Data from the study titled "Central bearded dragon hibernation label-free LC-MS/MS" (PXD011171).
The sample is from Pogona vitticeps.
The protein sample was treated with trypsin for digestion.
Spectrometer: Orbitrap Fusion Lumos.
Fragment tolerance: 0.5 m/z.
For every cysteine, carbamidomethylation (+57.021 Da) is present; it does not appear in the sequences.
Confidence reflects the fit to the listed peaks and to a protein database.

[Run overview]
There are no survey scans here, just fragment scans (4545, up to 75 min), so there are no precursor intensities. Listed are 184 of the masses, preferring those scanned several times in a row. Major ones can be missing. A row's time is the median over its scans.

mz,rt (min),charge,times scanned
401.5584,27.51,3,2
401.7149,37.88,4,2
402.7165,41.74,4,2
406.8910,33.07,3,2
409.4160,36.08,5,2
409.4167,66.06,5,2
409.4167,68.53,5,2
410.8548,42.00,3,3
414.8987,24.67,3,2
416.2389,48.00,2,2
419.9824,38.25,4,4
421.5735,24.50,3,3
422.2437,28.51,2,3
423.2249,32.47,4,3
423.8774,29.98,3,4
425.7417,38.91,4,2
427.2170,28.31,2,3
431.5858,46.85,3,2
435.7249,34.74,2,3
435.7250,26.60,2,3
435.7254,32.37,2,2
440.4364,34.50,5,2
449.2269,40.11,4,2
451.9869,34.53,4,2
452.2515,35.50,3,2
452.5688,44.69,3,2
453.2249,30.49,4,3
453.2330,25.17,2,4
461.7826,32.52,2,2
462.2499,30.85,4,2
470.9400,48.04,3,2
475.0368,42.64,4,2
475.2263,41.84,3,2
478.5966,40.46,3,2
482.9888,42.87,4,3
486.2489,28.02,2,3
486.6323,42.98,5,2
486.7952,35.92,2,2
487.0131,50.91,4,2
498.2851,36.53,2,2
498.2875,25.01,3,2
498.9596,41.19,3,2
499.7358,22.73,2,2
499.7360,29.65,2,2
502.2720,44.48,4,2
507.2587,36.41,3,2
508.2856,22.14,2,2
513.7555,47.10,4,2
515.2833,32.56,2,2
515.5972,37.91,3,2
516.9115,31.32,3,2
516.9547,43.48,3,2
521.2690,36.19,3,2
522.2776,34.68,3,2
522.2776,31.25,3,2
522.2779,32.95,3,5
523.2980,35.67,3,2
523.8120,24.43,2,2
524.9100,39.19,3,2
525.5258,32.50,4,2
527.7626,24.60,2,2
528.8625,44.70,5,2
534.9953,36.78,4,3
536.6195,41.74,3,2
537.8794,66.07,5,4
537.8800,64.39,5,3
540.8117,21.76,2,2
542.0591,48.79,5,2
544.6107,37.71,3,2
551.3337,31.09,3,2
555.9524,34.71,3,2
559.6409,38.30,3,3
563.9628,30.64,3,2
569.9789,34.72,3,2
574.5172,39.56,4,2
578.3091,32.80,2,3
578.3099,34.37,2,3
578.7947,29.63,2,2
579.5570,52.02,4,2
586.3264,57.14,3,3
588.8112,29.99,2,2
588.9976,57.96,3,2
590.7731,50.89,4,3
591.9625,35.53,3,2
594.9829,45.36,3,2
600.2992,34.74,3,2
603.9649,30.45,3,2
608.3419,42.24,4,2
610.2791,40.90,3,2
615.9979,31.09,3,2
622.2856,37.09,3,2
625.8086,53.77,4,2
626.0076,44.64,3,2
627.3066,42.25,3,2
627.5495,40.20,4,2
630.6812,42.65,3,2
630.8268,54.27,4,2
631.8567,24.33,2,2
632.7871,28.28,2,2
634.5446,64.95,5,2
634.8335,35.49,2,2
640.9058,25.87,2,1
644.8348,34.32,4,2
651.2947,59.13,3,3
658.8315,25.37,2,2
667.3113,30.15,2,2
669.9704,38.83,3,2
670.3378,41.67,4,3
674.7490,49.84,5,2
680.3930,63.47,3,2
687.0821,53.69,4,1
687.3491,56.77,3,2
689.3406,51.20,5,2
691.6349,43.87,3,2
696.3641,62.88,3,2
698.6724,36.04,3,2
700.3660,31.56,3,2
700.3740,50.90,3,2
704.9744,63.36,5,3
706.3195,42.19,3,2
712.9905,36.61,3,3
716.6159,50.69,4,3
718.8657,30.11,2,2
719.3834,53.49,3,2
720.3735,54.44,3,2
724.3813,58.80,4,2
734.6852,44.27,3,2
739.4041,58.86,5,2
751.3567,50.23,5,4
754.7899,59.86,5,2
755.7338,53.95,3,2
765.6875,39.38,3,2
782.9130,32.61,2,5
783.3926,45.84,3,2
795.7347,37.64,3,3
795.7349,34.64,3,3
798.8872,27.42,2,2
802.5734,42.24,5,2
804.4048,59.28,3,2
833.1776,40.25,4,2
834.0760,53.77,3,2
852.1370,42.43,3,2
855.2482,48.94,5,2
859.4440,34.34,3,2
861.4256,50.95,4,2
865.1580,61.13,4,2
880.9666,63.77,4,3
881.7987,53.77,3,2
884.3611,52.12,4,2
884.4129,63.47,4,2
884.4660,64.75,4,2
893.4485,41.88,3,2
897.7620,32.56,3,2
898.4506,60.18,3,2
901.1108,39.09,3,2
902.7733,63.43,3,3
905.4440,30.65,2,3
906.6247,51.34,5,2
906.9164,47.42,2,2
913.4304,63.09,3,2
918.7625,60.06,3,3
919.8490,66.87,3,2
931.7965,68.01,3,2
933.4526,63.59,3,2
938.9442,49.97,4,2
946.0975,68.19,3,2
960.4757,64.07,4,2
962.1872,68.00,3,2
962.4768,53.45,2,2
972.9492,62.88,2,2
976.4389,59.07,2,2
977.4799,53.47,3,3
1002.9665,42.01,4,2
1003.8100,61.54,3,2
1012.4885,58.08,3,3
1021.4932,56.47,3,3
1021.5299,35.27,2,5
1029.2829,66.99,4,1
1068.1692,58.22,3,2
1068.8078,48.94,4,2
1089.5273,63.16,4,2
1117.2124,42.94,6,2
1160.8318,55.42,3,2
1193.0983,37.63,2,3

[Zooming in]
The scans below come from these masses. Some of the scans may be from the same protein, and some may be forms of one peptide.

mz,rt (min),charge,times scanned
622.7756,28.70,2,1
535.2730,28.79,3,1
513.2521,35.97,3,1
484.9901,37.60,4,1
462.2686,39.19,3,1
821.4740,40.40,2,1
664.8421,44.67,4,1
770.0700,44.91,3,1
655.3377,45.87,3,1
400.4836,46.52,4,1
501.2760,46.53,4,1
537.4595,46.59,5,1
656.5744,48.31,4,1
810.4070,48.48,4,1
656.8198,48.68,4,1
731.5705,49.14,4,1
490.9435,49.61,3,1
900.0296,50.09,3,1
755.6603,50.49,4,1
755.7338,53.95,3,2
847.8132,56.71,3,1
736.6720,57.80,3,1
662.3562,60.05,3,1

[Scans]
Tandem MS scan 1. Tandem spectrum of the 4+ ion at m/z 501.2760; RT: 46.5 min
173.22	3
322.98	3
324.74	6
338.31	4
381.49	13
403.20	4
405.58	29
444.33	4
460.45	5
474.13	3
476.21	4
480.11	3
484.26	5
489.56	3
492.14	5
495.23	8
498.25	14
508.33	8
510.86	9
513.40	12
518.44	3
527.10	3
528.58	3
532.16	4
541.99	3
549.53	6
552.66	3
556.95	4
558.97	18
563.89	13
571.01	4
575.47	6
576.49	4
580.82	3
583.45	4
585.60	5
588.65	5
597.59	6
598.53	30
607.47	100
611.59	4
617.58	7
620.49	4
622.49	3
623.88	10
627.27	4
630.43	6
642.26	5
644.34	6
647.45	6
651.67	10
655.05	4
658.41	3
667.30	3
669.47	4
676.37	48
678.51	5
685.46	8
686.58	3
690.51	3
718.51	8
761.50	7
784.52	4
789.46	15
Sequences that fit:
* IARGDYIPTQQDVLRTR (high)
Fragment ions: 558.97 = y9 2+ | 607.47 = y10 2+ | 405.58 = y10 3+ | 513.40 = b5 | 676.37 = b6 | 789.46 = b7 | 598.53 = y10-H2O 2+

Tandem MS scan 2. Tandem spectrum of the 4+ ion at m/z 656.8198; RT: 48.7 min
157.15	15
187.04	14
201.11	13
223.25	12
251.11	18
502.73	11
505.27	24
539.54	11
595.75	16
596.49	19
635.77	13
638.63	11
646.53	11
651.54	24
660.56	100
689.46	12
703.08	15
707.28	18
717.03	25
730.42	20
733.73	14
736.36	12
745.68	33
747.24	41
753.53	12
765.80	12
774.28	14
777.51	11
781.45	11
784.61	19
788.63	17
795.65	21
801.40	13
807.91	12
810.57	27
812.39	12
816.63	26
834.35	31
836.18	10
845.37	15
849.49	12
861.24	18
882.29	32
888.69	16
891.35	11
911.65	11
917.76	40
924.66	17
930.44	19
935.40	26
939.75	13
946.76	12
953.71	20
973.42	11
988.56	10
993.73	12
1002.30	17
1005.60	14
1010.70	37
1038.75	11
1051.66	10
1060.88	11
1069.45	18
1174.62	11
Sequences that fit:
* HITKLGPGAEGEEIGEATSGGQN(+0.98)GKW (fairly high)
Fragment ions: 505.27 = y4 | 747.24 = y7 | 834.35 = y8 | 935.40 = y9 | 251.11 = b2 | 502.73 = b10 2+ | 595.75 = b12 2+ | 660.56 = b13 2+ | 717.03 = b14 2+ | 845.37 = b17 2+ | 187.04 = y1-H2O | 730.42 = b7-NH3 | 736.36 = b15-H2O 2+ | 1051.66 = b22-H2O 2+ | 745.68 = b15 2+ or b23 3+ | 930.44 = b19-H2O 2+ or y19-H2O 2+ | 939.75 = b19 2+ or y19 2+

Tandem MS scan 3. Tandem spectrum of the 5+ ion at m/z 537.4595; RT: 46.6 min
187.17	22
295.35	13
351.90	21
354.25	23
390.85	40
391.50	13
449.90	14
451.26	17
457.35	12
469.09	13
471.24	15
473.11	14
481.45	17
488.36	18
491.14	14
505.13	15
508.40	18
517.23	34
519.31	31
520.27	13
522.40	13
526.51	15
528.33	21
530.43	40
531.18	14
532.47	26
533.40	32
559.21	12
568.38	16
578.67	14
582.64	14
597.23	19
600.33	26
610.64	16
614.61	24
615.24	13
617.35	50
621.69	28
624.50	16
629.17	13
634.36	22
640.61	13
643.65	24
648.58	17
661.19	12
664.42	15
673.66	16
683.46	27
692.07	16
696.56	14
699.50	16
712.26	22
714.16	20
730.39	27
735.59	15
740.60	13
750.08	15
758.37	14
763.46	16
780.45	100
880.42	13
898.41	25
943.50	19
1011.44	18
Sequences that fit:
* DVKNCIIWGNHSSTQYPDVNHAK (high)
Fragment ions: 568.38 = y5 | 683.46 = y6 | 780.45 = y7 | 390.85 = y7 2+ | 943.50 = y8 | 533.40 = y14 3+ | 457.35 = b4 | 617.35 = b5 | 730.39 = b6 | 451.26 = y4-H2O | 600.33 = b5-NH3 | 187.17 = a2

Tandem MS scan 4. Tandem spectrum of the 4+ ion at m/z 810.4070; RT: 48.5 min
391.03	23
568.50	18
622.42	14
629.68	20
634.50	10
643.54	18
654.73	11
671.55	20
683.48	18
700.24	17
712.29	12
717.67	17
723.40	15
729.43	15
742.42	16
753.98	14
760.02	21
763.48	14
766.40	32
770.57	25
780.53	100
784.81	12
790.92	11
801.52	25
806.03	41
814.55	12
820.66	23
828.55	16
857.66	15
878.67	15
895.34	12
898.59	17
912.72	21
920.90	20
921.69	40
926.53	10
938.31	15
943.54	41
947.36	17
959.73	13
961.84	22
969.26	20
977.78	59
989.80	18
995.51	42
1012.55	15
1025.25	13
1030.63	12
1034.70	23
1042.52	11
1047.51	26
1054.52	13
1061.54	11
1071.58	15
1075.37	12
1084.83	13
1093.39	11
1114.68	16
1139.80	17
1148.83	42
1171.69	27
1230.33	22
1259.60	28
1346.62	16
Compared with scan 3, this peptide measures about 555.34 Da heavier. Shared peaks include that scan's y5, y6, y7, y7 2+ and y8.
Sequences that fit:
* VGVTAKDVKNCIIWGNHSSTQYPDVNHAK (high)
Fragment ions: 568.50 = y5 | 683.48 = y6 | 780.53 = y7 | 391.03 = y7 2+ | 943.54 = y8 | 1071.58 = y9 | 1259.60 = y11 | 1346.62 = y12 | 977.78 = y17 2+ | 995.51 = y26 3+ | 671.55 = b7 | 770.57 = b8 | 898.59 = b9 | 700.24 = b13 2+ | 878.67 = b16 2+ | 947.36 = b17 2+ | 1084.83 = b20 2+ | 1148.83 = b21 2+ | 766.40 = b21 3+ | 1230.33 = b22 2+ | 763.48 = y7-NH3 | 926.53 = y8-NH3 | 1139.80 = b21-H2O 2+ | 643.54 = b12 2+ or a7 | 1025.25 = b19-H2O 2+ or y18-H2O 2+ | 806.03 = precursor-H2O 4+

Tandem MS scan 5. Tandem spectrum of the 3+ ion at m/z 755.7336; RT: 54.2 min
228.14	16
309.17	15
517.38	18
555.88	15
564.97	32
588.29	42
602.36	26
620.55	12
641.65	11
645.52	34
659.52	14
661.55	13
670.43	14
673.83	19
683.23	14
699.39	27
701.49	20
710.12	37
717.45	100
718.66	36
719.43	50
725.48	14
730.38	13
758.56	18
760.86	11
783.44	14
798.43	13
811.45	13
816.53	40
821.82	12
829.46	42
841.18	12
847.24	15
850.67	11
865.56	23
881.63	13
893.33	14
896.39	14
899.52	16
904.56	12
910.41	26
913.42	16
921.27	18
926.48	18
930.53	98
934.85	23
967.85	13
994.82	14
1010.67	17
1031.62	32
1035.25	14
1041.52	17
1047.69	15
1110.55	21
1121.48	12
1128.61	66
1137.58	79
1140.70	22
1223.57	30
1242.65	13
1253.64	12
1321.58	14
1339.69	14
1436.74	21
Sequences that fit:
* VKPVFEEPPNPTNVEATLQR (high)
Fragment ions: 517.38 = y4 | 588.29 = y5 | 717.45 = y6 | 816.53 = y7 | 930.53 = y8 | 1031.62 = y9 | 1128.61 = y10 | 564.97 = y10 2+ | 1242.65 = y11 | 1339.69 = y12 | 670.43 = y12 2+ | 1436.74 = y13 | 783.44 = y14 2+ | 228.14 = b2 | 829.46 = b7 | 926.48 = b8 | 1137.58 = b10 | 725.48 = b13 2+ | 699.39 = y6-H2O | 798.43 = y7-H2O | 555.88 = y10-H2O 2+ | 661.55 = y12-H2O 2+ | 710.12 = y13-H2O 2+ | 1010.67 = y18-H2O 2+ | 811.45 = b7-H2O | 659.52 = b12-H2O 2+

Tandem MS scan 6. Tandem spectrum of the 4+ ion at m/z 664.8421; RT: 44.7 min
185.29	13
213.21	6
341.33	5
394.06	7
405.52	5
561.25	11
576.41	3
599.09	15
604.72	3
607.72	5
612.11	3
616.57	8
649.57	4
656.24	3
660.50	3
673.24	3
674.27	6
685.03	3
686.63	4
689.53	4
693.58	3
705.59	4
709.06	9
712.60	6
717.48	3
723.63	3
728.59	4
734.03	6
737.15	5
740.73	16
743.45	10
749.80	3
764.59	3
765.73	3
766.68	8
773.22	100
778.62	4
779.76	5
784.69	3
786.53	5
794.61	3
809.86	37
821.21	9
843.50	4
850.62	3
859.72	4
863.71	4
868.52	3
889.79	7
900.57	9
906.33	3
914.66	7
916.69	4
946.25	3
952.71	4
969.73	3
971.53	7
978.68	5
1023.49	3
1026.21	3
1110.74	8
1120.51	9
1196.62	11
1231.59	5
Sequences that fit:
* VIQPPACLGGSKHDPQAGGPAEKTGLA (high)
Fragment ions: 689.53 = y7 | 786.53 = y8 | 900.57 = y10 | 971.53 = y11 | 1196.62 = y13 | 599.09 = y13 2+ | 946.25 = y20 2+ | 1026.21 = y21 2+ | 740.73 = y23 3+ | 213.21 = b2 | 341.33 = b3 | 185.29 = a2 | 809.86 = y25-H2O 3+ or y25-NH3 3+

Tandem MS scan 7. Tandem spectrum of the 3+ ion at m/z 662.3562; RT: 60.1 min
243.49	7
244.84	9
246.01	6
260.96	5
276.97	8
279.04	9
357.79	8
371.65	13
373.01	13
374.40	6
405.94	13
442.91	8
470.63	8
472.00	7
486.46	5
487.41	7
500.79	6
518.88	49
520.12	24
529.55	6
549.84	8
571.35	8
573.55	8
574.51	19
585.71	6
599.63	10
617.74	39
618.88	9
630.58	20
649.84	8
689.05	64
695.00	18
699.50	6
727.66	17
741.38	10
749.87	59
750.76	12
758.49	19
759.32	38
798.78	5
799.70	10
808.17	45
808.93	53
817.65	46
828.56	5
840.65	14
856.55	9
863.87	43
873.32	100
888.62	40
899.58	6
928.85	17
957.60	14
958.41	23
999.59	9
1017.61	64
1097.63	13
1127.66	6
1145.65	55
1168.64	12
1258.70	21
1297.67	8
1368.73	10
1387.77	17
Sequences that fit:
* AGIEVQEIKEAEAVIETR (high)
Fragment ions: 617.74 = y5 | 817.65 = y7 | 888.62 = y8 | 1017.61 = y9 | 1145.65 = y10 | 573.55 = y10 2+ | 1258.70 = y11 | 1387.77 = y12 | 758.49 = y13 2+ | 808.17 = y14 2+ | 957.60 = y17 2+ | 470.63 = b5 | 727.66 = b7 | 840.65 = b8 | 1097.63 = b10 | 1168.64 = b11 | 1297.67 = b12 | 1368.73 = b13 | 1127.66 = y10-H2O | 699.50 = a7 | 618.88 = y5 isotope

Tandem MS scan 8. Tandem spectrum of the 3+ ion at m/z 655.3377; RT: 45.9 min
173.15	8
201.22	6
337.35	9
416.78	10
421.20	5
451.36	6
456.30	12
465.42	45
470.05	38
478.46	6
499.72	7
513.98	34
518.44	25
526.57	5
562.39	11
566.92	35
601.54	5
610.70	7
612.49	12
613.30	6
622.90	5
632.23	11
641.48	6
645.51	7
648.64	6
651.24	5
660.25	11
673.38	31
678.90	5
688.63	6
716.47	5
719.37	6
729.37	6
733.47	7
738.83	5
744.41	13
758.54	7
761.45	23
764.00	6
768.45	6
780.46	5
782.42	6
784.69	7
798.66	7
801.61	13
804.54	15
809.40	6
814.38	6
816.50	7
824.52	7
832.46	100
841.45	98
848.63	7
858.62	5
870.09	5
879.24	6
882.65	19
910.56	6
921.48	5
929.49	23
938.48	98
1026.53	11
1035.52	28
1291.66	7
Sequences that fit:
* SLFGRAEAPPPPAPAENSR (high)
Fragment ions: 673.38 = y6 | 337.35 = y6 2+ | 744.41 = y7 | 841.45 = y8 | 421.20 = y8 2+ | 938.48 = y9 | 470.05 = y9 2+ | 1035.52 = y10 | 518.44 = y10 2+ | 566.92 = y11 2+ | 780.46 = y15 2+ | 882.65 = y17 2+ | 201.22 = b2 | 632.23 = b6 | 761.45 = b7 | 832.46 = b8 | 416.78 = b8 2+ | 929.49 = b9 | 465.42 = b9 2+ | 1026.53 = b10 | 513.98 = b10 2+ | 562.39 = b11 2+ | 1291.66 = b13 | 921.48 = y9-NH3 | 814.38 = b8-H2O | 456.30 = b9-H2O 2+ | 173.15 = a2 | 804.54 = a8

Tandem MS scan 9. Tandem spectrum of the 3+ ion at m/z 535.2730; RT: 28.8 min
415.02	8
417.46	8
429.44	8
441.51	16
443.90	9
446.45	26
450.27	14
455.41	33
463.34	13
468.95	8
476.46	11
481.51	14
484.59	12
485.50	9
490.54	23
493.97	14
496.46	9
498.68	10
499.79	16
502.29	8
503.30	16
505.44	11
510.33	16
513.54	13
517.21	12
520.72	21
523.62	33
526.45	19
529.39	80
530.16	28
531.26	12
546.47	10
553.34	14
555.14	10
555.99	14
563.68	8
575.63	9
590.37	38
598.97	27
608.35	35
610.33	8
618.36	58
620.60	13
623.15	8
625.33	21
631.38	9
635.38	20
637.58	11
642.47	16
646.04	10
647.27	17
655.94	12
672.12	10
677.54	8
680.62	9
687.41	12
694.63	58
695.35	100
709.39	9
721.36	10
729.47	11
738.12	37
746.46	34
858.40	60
Sequences that fit:
* TRSSSVKYSSASTSR (fairly high)
Fragment ions: 450.27 = y4 | 608.35 = y6 | 695.35 = y7 | 858.40 = y8 | 493.97 = y9 2+ | 618.36 = b6 | 746.46 = b7 | 455.41 = b8 2+ | 503.30 = y5-H2O | 590.37 = y6-H2O or a6 | 529.39 = precursor-H2O 3+

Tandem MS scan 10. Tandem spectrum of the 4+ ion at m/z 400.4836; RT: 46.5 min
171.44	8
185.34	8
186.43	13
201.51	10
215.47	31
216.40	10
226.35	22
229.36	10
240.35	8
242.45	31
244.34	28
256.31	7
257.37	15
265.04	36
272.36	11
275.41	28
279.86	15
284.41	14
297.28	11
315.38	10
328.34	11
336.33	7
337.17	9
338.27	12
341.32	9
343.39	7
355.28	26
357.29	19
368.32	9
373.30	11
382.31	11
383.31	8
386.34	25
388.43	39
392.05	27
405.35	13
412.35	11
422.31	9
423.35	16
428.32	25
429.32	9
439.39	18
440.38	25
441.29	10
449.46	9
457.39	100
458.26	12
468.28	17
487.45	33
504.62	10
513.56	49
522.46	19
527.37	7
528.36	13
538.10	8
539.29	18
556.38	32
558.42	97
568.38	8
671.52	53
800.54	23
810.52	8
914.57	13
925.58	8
Sequences that fit:
* GKEAAVENEIAVLKK (high)
Fragment ions: 275.41 = y2 | 388.43 = y3 | 487.45 = y4 | 244.34 = y4 2+ | 558.42 = y5 | 279.86 = y5 2+ | 671.52 = y6 | 336.33 = y6 2+ | 800.54 = y7 | 914.57 = y8 | 522.46 = y9 2+ | 315.38 = b3 | 386.34 = b4 | 457.39 = b5 | 229.36 = b5 2+ | 556.38 = b6 | 343.39 = b7 2+ | 257.37 = y2-H2O | 297.28 = b3-H2O | 368.32 = b4-H2O | 439.39 = b5-H2O | 440.38 = b5-NH3 | 539.29 = b6-NH3 | 441.29 = b5-NH3 isotope | 458.26 = b5 isotope

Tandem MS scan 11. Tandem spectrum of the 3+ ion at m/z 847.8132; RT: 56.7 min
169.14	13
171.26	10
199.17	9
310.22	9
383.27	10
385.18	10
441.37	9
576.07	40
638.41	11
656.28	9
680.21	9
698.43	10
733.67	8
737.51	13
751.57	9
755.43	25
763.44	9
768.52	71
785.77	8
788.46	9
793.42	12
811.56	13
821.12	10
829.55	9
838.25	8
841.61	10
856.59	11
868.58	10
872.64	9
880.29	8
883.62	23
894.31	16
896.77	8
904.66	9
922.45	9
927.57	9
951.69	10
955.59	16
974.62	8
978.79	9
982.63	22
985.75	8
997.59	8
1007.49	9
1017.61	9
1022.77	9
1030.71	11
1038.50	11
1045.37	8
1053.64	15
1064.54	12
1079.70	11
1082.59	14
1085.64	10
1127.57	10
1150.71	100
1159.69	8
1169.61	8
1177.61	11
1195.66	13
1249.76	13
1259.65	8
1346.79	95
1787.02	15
Sequences that fit:
* VVGEPSSVPETIPVPAVDPALIKAR (high)
Fragment ions: 768.52 = y7 | 883.62 = y8 | 982.63 = y9 | 1053.64 = y10 | 1150.71 = y11 | 576.07 = y11 2+ | 1249.76 = y12 | 1346.79 = y13 | 1787.02 = y17 | 894.31 = y17 2+ | 1030.71 = y20 2+ | 199.17 = b2 | 385.18 = b4 | 656.28 = b7 | 755.43 = b8 | 1082.59 = b11 | 1195.66 = b12 | 751.57 = y7-NH3 | 1064.54 = b11-H2O | 1177.61 = b12-H2O | 821.12 = b17-H2O 2+

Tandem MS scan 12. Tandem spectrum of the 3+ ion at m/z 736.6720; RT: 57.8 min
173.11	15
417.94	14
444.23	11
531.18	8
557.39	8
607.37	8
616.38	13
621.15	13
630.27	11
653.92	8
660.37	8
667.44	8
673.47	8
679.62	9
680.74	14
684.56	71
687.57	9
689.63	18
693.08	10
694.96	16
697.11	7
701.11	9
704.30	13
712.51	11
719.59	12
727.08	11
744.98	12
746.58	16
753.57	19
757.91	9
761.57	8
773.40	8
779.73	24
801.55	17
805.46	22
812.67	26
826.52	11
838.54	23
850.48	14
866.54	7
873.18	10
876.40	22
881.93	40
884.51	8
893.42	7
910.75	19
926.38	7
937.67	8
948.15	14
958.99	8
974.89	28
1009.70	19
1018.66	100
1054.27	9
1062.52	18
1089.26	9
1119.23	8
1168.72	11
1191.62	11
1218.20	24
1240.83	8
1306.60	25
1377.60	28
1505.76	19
Sequences that fit:
* TASGESGIQADEWATFLHCK (high)
Fragment ions: 444.23 = y3 | 557.39 = y4 | 704.30 = y5 | 805.46 = y6 | 876.40 = y7 | 1062.52 = y8 | 1191.62 = y9 | 1306.60 = y10 | 653.92 = y10 2+ | 1377.60 = y11 | 689.63 = y11 2+ | 1505.76 = y12 | 753.57 = y12 2+ | 838.54 = y14 2+ | 881.93 = y15 2+ | 974.89 = y17 2+ | 1018.66 = y18 2+ | 679.62 = y18 3+ | 1054.27 = y19 2+ | 173.11 = b2 | 826.52 = b16 2+ | 937.67 = y16-H2O 2+ | 1009.70 = y18-H2O 2+ | 884.51 = b10-H2O

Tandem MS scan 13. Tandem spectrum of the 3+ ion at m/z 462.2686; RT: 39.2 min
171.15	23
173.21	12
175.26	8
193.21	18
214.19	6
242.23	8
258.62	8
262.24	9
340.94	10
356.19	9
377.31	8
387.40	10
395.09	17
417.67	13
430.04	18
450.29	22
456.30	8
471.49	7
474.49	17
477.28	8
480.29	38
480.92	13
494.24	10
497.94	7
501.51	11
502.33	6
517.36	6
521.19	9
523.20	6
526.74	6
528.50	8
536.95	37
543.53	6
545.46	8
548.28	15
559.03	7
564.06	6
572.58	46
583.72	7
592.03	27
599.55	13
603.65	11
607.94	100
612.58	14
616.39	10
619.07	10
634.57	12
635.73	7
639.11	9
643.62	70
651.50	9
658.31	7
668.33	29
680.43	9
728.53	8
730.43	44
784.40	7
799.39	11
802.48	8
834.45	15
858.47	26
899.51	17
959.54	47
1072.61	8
Sequences that fit:
* VAAAITKNNDLVR (high)
Fragment ions: 175.26 = y1 | 387.40 = y3 | 616.39 = y5 | 730.43 = y6 | 858.47 = y7 | 430.04 = y7 2+ | 959.54 = y8 | 480.29 = y8 2+ | 1072.61 = y9 | 536.95 = y9 2+ | 572.58 = y10 2+ | 607.94 = y11 2+ | 643.62 = y12 2+ | 171.15 = b2 | 242.23 = b3 | 471.49 = y8-H2O 2+ | 214.19 = a3 | 456.30 = precursor-H2O 3+

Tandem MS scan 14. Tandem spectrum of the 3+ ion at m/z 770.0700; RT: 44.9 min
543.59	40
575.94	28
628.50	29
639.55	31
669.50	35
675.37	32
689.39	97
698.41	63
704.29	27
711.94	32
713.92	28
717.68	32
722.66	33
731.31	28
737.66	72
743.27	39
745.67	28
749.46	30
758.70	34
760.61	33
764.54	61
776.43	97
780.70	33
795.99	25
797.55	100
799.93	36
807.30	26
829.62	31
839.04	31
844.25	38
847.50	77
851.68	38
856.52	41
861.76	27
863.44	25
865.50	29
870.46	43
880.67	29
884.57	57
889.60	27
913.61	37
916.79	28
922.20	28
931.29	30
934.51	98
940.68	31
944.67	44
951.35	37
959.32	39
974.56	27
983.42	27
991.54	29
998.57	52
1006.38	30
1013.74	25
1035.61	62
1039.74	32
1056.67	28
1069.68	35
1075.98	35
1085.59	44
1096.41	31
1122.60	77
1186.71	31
Sequences that fit:
* LREISVVSNSTSTSASPSTLSGK (high)
Fragment ions: 689.39 = y7 | 776.43 = y8 | 847.50 = y9 | 934.51 = y10 | 1035.61 = y11 | 1122.60 = y12 | 698.41 = b6 | 797.55 = b7 | 884.57 = b8 | 998.57 = b9 | 1085.59 = b10 | 1186.71 = b11 | 731.31 = b14 2+ | 628.50 = b12-H2O 2+

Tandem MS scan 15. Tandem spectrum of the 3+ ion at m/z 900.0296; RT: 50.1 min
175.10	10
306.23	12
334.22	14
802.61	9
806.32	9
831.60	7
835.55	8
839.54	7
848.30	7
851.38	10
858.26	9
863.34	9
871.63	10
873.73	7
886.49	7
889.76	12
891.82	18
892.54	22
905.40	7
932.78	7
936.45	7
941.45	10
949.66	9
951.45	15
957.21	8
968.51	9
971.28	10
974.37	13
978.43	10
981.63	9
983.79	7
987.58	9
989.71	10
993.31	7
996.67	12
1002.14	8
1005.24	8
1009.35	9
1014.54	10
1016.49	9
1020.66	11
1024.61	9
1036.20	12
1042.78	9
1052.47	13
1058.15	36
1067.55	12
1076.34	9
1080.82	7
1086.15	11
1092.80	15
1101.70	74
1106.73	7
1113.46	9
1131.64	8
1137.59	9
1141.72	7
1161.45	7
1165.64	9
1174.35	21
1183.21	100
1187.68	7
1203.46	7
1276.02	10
Sequences that fit:
* FWYSGCDGNQNRFDTEEECQR (high)
Fragment ions: 175.10 = y1 | 951.45 = y7 | 806.32 = y12 2+ | 863.34 = y13 2+ | 891.82 = y14 2+ | 949.66 = y15 2+ | 1058.15 = y17 2+ | 1101.70 = y18 2+ | 1183.21 = y19 2+ | 1276.02 = y20 2+ | 851.38 = y20 3+ | 334.22 = b2 | 989.71 = b16 2+ | 1020.66 = y16-H2O 2+ | 306.23 = a2

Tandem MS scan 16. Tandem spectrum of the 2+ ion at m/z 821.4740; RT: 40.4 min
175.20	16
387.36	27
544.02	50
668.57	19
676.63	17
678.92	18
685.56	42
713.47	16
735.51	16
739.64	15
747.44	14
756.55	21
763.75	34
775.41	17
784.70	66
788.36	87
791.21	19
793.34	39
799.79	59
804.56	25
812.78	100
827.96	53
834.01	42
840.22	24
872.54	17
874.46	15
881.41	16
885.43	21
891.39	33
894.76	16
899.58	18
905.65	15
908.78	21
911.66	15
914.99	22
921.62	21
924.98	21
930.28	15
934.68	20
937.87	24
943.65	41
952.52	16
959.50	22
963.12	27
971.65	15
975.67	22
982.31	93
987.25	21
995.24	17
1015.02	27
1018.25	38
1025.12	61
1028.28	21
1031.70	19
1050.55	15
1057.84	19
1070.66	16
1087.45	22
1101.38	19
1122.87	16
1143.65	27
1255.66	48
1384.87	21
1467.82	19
Compared with scan 13, the neutral mass is about 257.15 Da heavier. Shared peaks include scan 13's y1, y3 and y8.
Sequences that fit:
* TRVAAAITKNNDLVR (fairly high)
Fragment ions: 175.20 = y1 | 387.36 = y3 | 959.50 = y8 | 1143.65 = y10 | 1384.87 = y13 | 784.70 = b8 | 1255.66 = b12 | 1467.82 = b14 | 713.47 = y6-NH3 | 756.55 = a8 | 812.78 = precursor-H2O 2+

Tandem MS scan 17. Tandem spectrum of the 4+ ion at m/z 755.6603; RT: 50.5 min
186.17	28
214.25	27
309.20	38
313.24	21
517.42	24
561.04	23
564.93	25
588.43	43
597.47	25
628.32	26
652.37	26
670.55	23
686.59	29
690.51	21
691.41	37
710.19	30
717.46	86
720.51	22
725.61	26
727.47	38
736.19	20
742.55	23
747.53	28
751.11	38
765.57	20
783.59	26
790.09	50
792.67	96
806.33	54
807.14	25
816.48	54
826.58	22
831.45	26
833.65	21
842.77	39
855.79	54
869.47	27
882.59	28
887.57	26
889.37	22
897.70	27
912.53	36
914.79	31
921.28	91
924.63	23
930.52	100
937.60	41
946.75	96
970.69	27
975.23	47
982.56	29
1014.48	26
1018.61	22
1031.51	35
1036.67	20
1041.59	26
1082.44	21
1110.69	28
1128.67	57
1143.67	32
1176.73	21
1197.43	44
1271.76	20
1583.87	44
Compared with scan 5, this peptide measures about 754.43 Da heavier. Recurring here: that scan's y5, y6, y7, y8, y9, y10, y10 2+ and y12 2+. Shifted by that mass: that scan's b2 to 982.56 (b9 here), b7 to 1583.87 (b14 here).
Sequences that fit:
* NVVKGEKVKPVFEEPPNPTNVEATLQR (high)
Fragment ions: 517.42 = y4 | 588.43 = y5 | 717.46 = y6 | 816.48 = y7 | 930.52 = y8 | 1031.51 = y9 | 1128.67 = y10 | 564.93 = y10 2+ | 670.55 = y12 2+ | 921.28 = y16 2+ | 1197.43 = y21 2+ | 214.25 = b2 | 313.24 = b3 | 982.56 = b9 | 1583.87 = b14 | 792.67 = b14 2+ | 561.04 = b15 3+ | 889.37 = b16 2+ | 946.75 = b17 2+ | 1014.48 = y9-NH3 | 1110.69 = y10-H2O | 937.60 = b17-H2O 2+ | 1036.67 = b19-H2O 2+ | 186.17 = a2 | 826.58 = a8 | 727.47 = a7 or b13 2+ | 783.59 = y14 2+ or b14-H2O 2+ | 912.53 = y8-H2O or y16-H2O 2+ | 751.11 = precursor-H2O 4+

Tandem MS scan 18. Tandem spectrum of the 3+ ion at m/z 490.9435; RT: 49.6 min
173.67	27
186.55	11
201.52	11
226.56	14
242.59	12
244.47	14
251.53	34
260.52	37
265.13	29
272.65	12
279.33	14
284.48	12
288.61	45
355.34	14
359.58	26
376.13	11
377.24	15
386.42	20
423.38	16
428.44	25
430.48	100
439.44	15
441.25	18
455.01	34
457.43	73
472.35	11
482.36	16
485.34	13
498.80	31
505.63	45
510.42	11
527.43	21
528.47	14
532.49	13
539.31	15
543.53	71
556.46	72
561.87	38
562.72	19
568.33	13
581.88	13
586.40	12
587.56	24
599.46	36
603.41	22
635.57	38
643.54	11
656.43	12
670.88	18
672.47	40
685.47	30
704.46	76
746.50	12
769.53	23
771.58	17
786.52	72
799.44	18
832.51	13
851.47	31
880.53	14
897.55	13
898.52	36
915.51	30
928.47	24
Relative to scan 10, this peptide measures about 128.10 Da lighter. Shared peaks include scan 10's b4, b5 and b6. Moved by the same mass: that scan's y3 to 260.52 (y2 here), y4 to 359.58 (y3 here), y5 to 430.48 (y4 here), y6 to 543.53 (y5 here), y7 to 672.47 (y6 here).
Sequences that fit:
* GKEAAVENEIAVLK (high)
Fragment ions: 260.52 = y2 | 359.58 = y3 | 430.48 = y4 | 543.53 = y5 | 672.47 = y6 | 786.52 = y7 | 915.51 = y8 | 643.54 = y12 2+ | 472.35 = y13 3+ | 386.42 = b4 | 457.43 = b5 | 556.46 = b6 | 685.47 = b7 | 799.44 = b8 | 928.47 = b9 | 439.44 = b5-H2O | 485.34 = precursor-H2O 3+

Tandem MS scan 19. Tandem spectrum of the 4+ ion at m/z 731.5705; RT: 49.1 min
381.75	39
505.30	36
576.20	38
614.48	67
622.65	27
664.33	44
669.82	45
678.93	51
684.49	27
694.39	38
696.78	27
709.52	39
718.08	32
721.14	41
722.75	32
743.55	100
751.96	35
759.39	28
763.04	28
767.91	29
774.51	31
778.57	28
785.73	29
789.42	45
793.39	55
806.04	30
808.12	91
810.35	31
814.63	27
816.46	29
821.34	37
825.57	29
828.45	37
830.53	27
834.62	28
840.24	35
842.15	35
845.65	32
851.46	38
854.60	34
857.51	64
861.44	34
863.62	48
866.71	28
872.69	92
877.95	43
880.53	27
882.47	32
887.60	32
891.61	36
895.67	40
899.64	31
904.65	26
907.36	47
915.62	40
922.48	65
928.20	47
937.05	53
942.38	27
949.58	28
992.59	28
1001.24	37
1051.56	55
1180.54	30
Sequences that fit:
* DLVHAQEEEEEEEEGQRFYAGGSER (high)
Fragment ions: 505.30 = y5 | 576.20 = y6 | 678.93 = y12 2+ | 743.55 = y13 2+ | 808.12 = y14 2+ | 872.69 = y15 2+ | 937.05 = y16 2+ | 664.33 = b6 | 793.39 = b7 | 922.48 = b8 | 1051.56 = b9 | 1180.54 = b10 | 992.59 = y17-H2O 2+

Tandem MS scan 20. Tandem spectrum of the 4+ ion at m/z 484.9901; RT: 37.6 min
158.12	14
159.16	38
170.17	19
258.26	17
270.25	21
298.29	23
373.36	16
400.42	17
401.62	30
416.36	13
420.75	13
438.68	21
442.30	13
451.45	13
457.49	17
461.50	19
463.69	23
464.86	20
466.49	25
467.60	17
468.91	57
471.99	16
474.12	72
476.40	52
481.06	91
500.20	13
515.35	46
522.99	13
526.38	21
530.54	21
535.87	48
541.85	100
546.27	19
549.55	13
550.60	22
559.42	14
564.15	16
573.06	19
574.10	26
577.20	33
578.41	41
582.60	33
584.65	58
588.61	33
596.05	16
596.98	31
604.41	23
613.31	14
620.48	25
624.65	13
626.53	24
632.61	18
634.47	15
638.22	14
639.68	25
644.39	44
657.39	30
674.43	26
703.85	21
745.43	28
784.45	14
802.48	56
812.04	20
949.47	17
Sequences that fit:
* WKSEKAEEFGTEDRPK (high)
Fragment ions: 400.42 = y3 | 515.35 = y4 | 644.39 = y5 | 745.43 = y6 | 802.48 = y7 | 949.47 = y8 | 604.41 = y10 2+ | 703.85 = y12 2+ | 812.04 = y14 2+ | 541.85 = y14 3+ | 584.65 = y15 3+ | 158.12 = b2 2+ | 596.98 = b10 2+ | 784.45 = y7-H2O | 298.29 = b2-NH3 | 159.16 = imm(W)

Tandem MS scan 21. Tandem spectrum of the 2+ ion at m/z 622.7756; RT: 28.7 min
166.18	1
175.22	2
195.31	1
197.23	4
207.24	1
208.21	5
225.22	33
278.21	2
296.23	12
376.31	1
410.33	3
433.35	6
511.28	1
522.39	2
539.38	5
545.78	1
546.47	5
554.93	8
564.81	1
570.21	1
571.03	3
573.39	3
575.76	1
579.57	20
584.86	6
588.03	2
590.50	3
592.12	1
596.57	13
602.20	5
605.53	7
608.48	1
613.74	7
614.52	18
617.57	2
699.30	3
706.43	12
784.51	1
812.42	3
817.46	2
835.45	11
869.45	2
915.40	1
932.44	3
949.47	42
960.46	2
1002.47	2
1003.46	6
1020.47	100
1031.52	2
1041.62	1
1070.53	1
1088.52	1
Sequences that fit:
* SHANECLGSNR (high)
Fragment ions: 175.22 = y1 | 376.31 = y3 | 433.35 = y4 | 546.47 = y5 | 706.43 = y6 | 835.45 = y7 | 949.47 = y8 | 1020.47 = y9 | 579.57 = y10 2+ | 225.22 = b2 | 296.23 = b3 | 410.33 = b4 | 539.38 = b5 | 699.30 = b6 | 812.42 = b7 | 869.45 = b8 | 1070.53 = b10 | 817.46 = y7-H2O | 932.44 = y8-NH3 | 1002.47 = y9-H2O | 1003.46 = y9-NH3 | 208.21 = b2-NH3 | 197.23 = a2

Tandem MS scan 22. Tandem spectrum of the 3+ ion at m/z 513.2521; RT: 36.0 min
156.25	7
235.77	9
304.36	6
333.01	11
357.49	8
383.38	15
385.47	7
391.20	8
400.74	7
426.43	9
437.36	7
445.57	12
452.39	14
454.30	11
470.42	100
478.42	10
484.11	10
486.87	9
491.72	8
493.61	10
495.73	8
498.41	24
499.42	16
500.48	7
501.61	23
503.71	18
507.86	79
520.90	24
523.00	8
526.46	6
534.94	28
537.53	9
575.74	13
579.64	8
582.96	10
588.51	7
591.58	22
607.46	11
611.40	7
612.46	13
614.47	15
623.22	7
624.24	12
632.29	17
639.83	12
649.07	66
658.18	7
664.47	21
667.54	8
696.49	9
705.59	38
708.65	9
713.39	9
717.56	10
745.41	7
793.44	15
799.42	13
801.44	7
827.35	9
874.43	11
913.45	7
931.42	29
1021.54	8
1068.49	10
Sequences that fit:
* KIDCDLEGHPTPR (high)
Fragment ions: 470.42 = y4 | 235.77 = y4 2+ | 607.46 = y5 | 304.36 = y5 2+ | 664.47 = y6 | 333.01 = y6 2+ | 793.44 = y7 | 1021.54 = y9 | 591.58 = y10 2+ | 649.07 = y11 2+ | 705.59 = y12 2+ | 632.29 = b5 | 745.41 = b6 | 874.43 = b7 | 931.42 = b8 | 1068.49 = b9 | 534.94 = b9 2+ | 452.39 = y4-H2O | 913.45 = b8-H2O

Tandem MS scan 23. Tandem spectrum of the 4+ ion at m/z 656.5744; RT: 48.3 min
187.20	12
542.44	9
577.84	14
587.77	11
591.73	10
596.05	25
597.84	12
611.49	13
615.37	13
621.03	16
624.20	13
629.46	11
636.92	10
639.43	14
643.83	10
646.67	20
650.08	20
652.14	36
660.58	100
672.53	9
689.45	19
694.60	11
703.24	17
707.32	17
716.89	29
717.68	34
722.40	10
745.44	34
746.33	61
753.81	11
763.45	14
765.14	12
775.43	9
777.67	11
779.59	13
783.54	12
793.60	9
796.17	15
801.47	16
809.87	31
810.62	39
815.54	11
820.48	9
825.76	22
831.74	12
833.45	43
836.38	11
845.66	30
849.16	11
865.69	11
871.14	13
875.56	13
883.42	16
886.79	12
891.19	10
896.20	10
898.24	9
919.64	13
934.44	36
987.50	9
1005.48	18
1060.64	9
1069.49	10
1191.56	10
Relative to scan 2, the neutral mass is about 0.98 Da lighter. Recurring here: scan 2's b12 2+, b13 2+, b14 2+ and b17 2+.
Sequences that fit:
* HITKLGPGAEGEEIGEATSGGQNGKW (high)
Fragment ions: 689.45 = y6 | 746.33 = y7 | 833.45 = y8 | 934.44 = y9 | 1005.48 = y10 | 1191.56 = y12 | 717.68 = y14 2+ | 810.62 = y16 2+ | 875.56 = b9 | 596.05 = b12 2+ | 660.58 = b13 2+ | 716.89 = b14 2+ | 745.44 = b15 2+ | 809.87 = b16 2+ | 845.66 = b17 2+ | 896.20 = b18 2+ | 1060.64 = b22 2+ | 836.38 = b17-H2O 2+ | 652.14 = precursor-H2O 4+

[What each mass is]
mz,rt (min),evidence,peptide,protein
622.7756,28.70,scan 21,SHANECLGSNR,PAM
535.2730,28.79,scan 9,TRSSSVKYSSASTSR,CEP170B
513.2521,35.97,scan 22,KIDCDLEGHPTPR,TKTL1
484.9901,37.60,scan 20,WKSEKAEEFGTEDRPK,Dynamin-1-like protein (A0A6J0V4F2)
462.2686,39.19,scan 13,VAAAITKNNDLVR,Tropomodulin-2 (A0A6J0TB30)
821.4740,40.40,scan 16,TRVAAAITKNNDLVR,Tropomodulin-2 (A0A6J0TB30)
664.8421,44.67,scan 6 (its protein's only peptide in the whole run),VIQPPACLGGSKHDPQAGGPAEKTGLA,BOLA1 (rests on one peptide)
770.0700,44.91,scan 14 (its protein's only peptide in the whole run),LREISVVSNSTSTSASPSTLSGK,Phosphatidylinositol-binding clathrin assembly protein-like isoform X1 (A0ABM5EWE8) (rests on one peptide)
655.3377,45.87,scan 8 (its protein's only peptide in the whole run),SLFGRAEAPPPPAPAENSR,PTPRN (rests on one peptide)
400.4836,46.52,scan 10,GKEAAVENEIAVLKK,PNCK
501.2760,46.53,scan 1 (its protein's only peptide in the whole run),IARGDYIPTQQDVLRTR,GNAI2 (rests on one peptide)
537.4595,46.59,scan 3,DVKNCIIWGNHSSTQYPDVNHAK,MDH1
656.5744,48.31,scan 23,HITKLGPGAEGEEIGEATSGGQNGKW,PNCK
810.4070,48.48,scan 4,VGVTAKDVKNCIIWGNHSSTQYPDVNHAK,MDH1
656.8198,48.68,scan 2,HITKLGPGAEGEEIGEATSGGQN(+0.98)GKW,PNCK
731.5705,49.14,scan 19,DLVHAQEEEEEEEEGQRFYAGGSER,NSFL1C
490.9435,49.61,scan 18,GKEAAVENEIAVLK,PNCK
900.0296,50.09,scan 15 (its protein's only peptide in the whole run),FWYSGCDGNQNRFDTEEECQR,COL28A1 (rests on one peptide)
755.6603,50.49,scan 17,NVVKGEKVKPVFEEPPNPTNVEATLQR,Tropomodulin-2 (A0A6J0TB30)
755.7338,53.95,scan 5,VKPVFEEPPNPTNVEATLQR,Tropomodulin-2 (A0A6J0TB30)
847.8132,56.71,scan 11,VVGEPSSVPETIPVPAVDPALIKAR,CEP170B
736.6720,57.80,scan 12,TASGESGIQADEWATFLHCK,Dynamin-1-like protein (A0A6J0V4F2)
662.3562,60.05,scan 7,AGIEVQEIKEAEAVIETR,PAM

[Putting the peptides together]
- Scans 2, 10, 18 and 23: 3 peptides of Calcium/calmodulin-dependent protein kinase type 1B (PNCK, A0A6J0TRE1). These scans cover residues 56-70 and 312-337 of its 337 residues.
- Scans 3 and 4: 2 peptides of Malate dehydrogenase (MDH1, A0A6J0UFW8). These scans cover residues 171-199 of its 334 residues.
- Scans 5, 13, 16 and 17: 4 peptides of Tropomodulin-2 (LOC110077226, A0A6J0TB30). These scans cover residues 164-190 and 327-341 of its 350 residues.
- Scans 7 and 21: 2 peptides of Peptidyl-glycine alpha-amidating monooxygenase isoform X1 (PAM, A0A6J0TNG8). These scans cover residues 38-48 and 822-839 of its 978 residues.
- Scans 9 and 11: 2 peptides of Centrosomal protein of 170 kDa protein B isoform X1 (CEP170B, A0ABM5FBR9). These scans cover residues 553-577 and 1295-1309 of its 1658 residues.
- Scans 12 and 20: 2 peptides of Dynamin-1-like protein (LOC110089196, A0A6J0V4F2). These scans cover residues 79-98 and 527-542 of its 672 residues.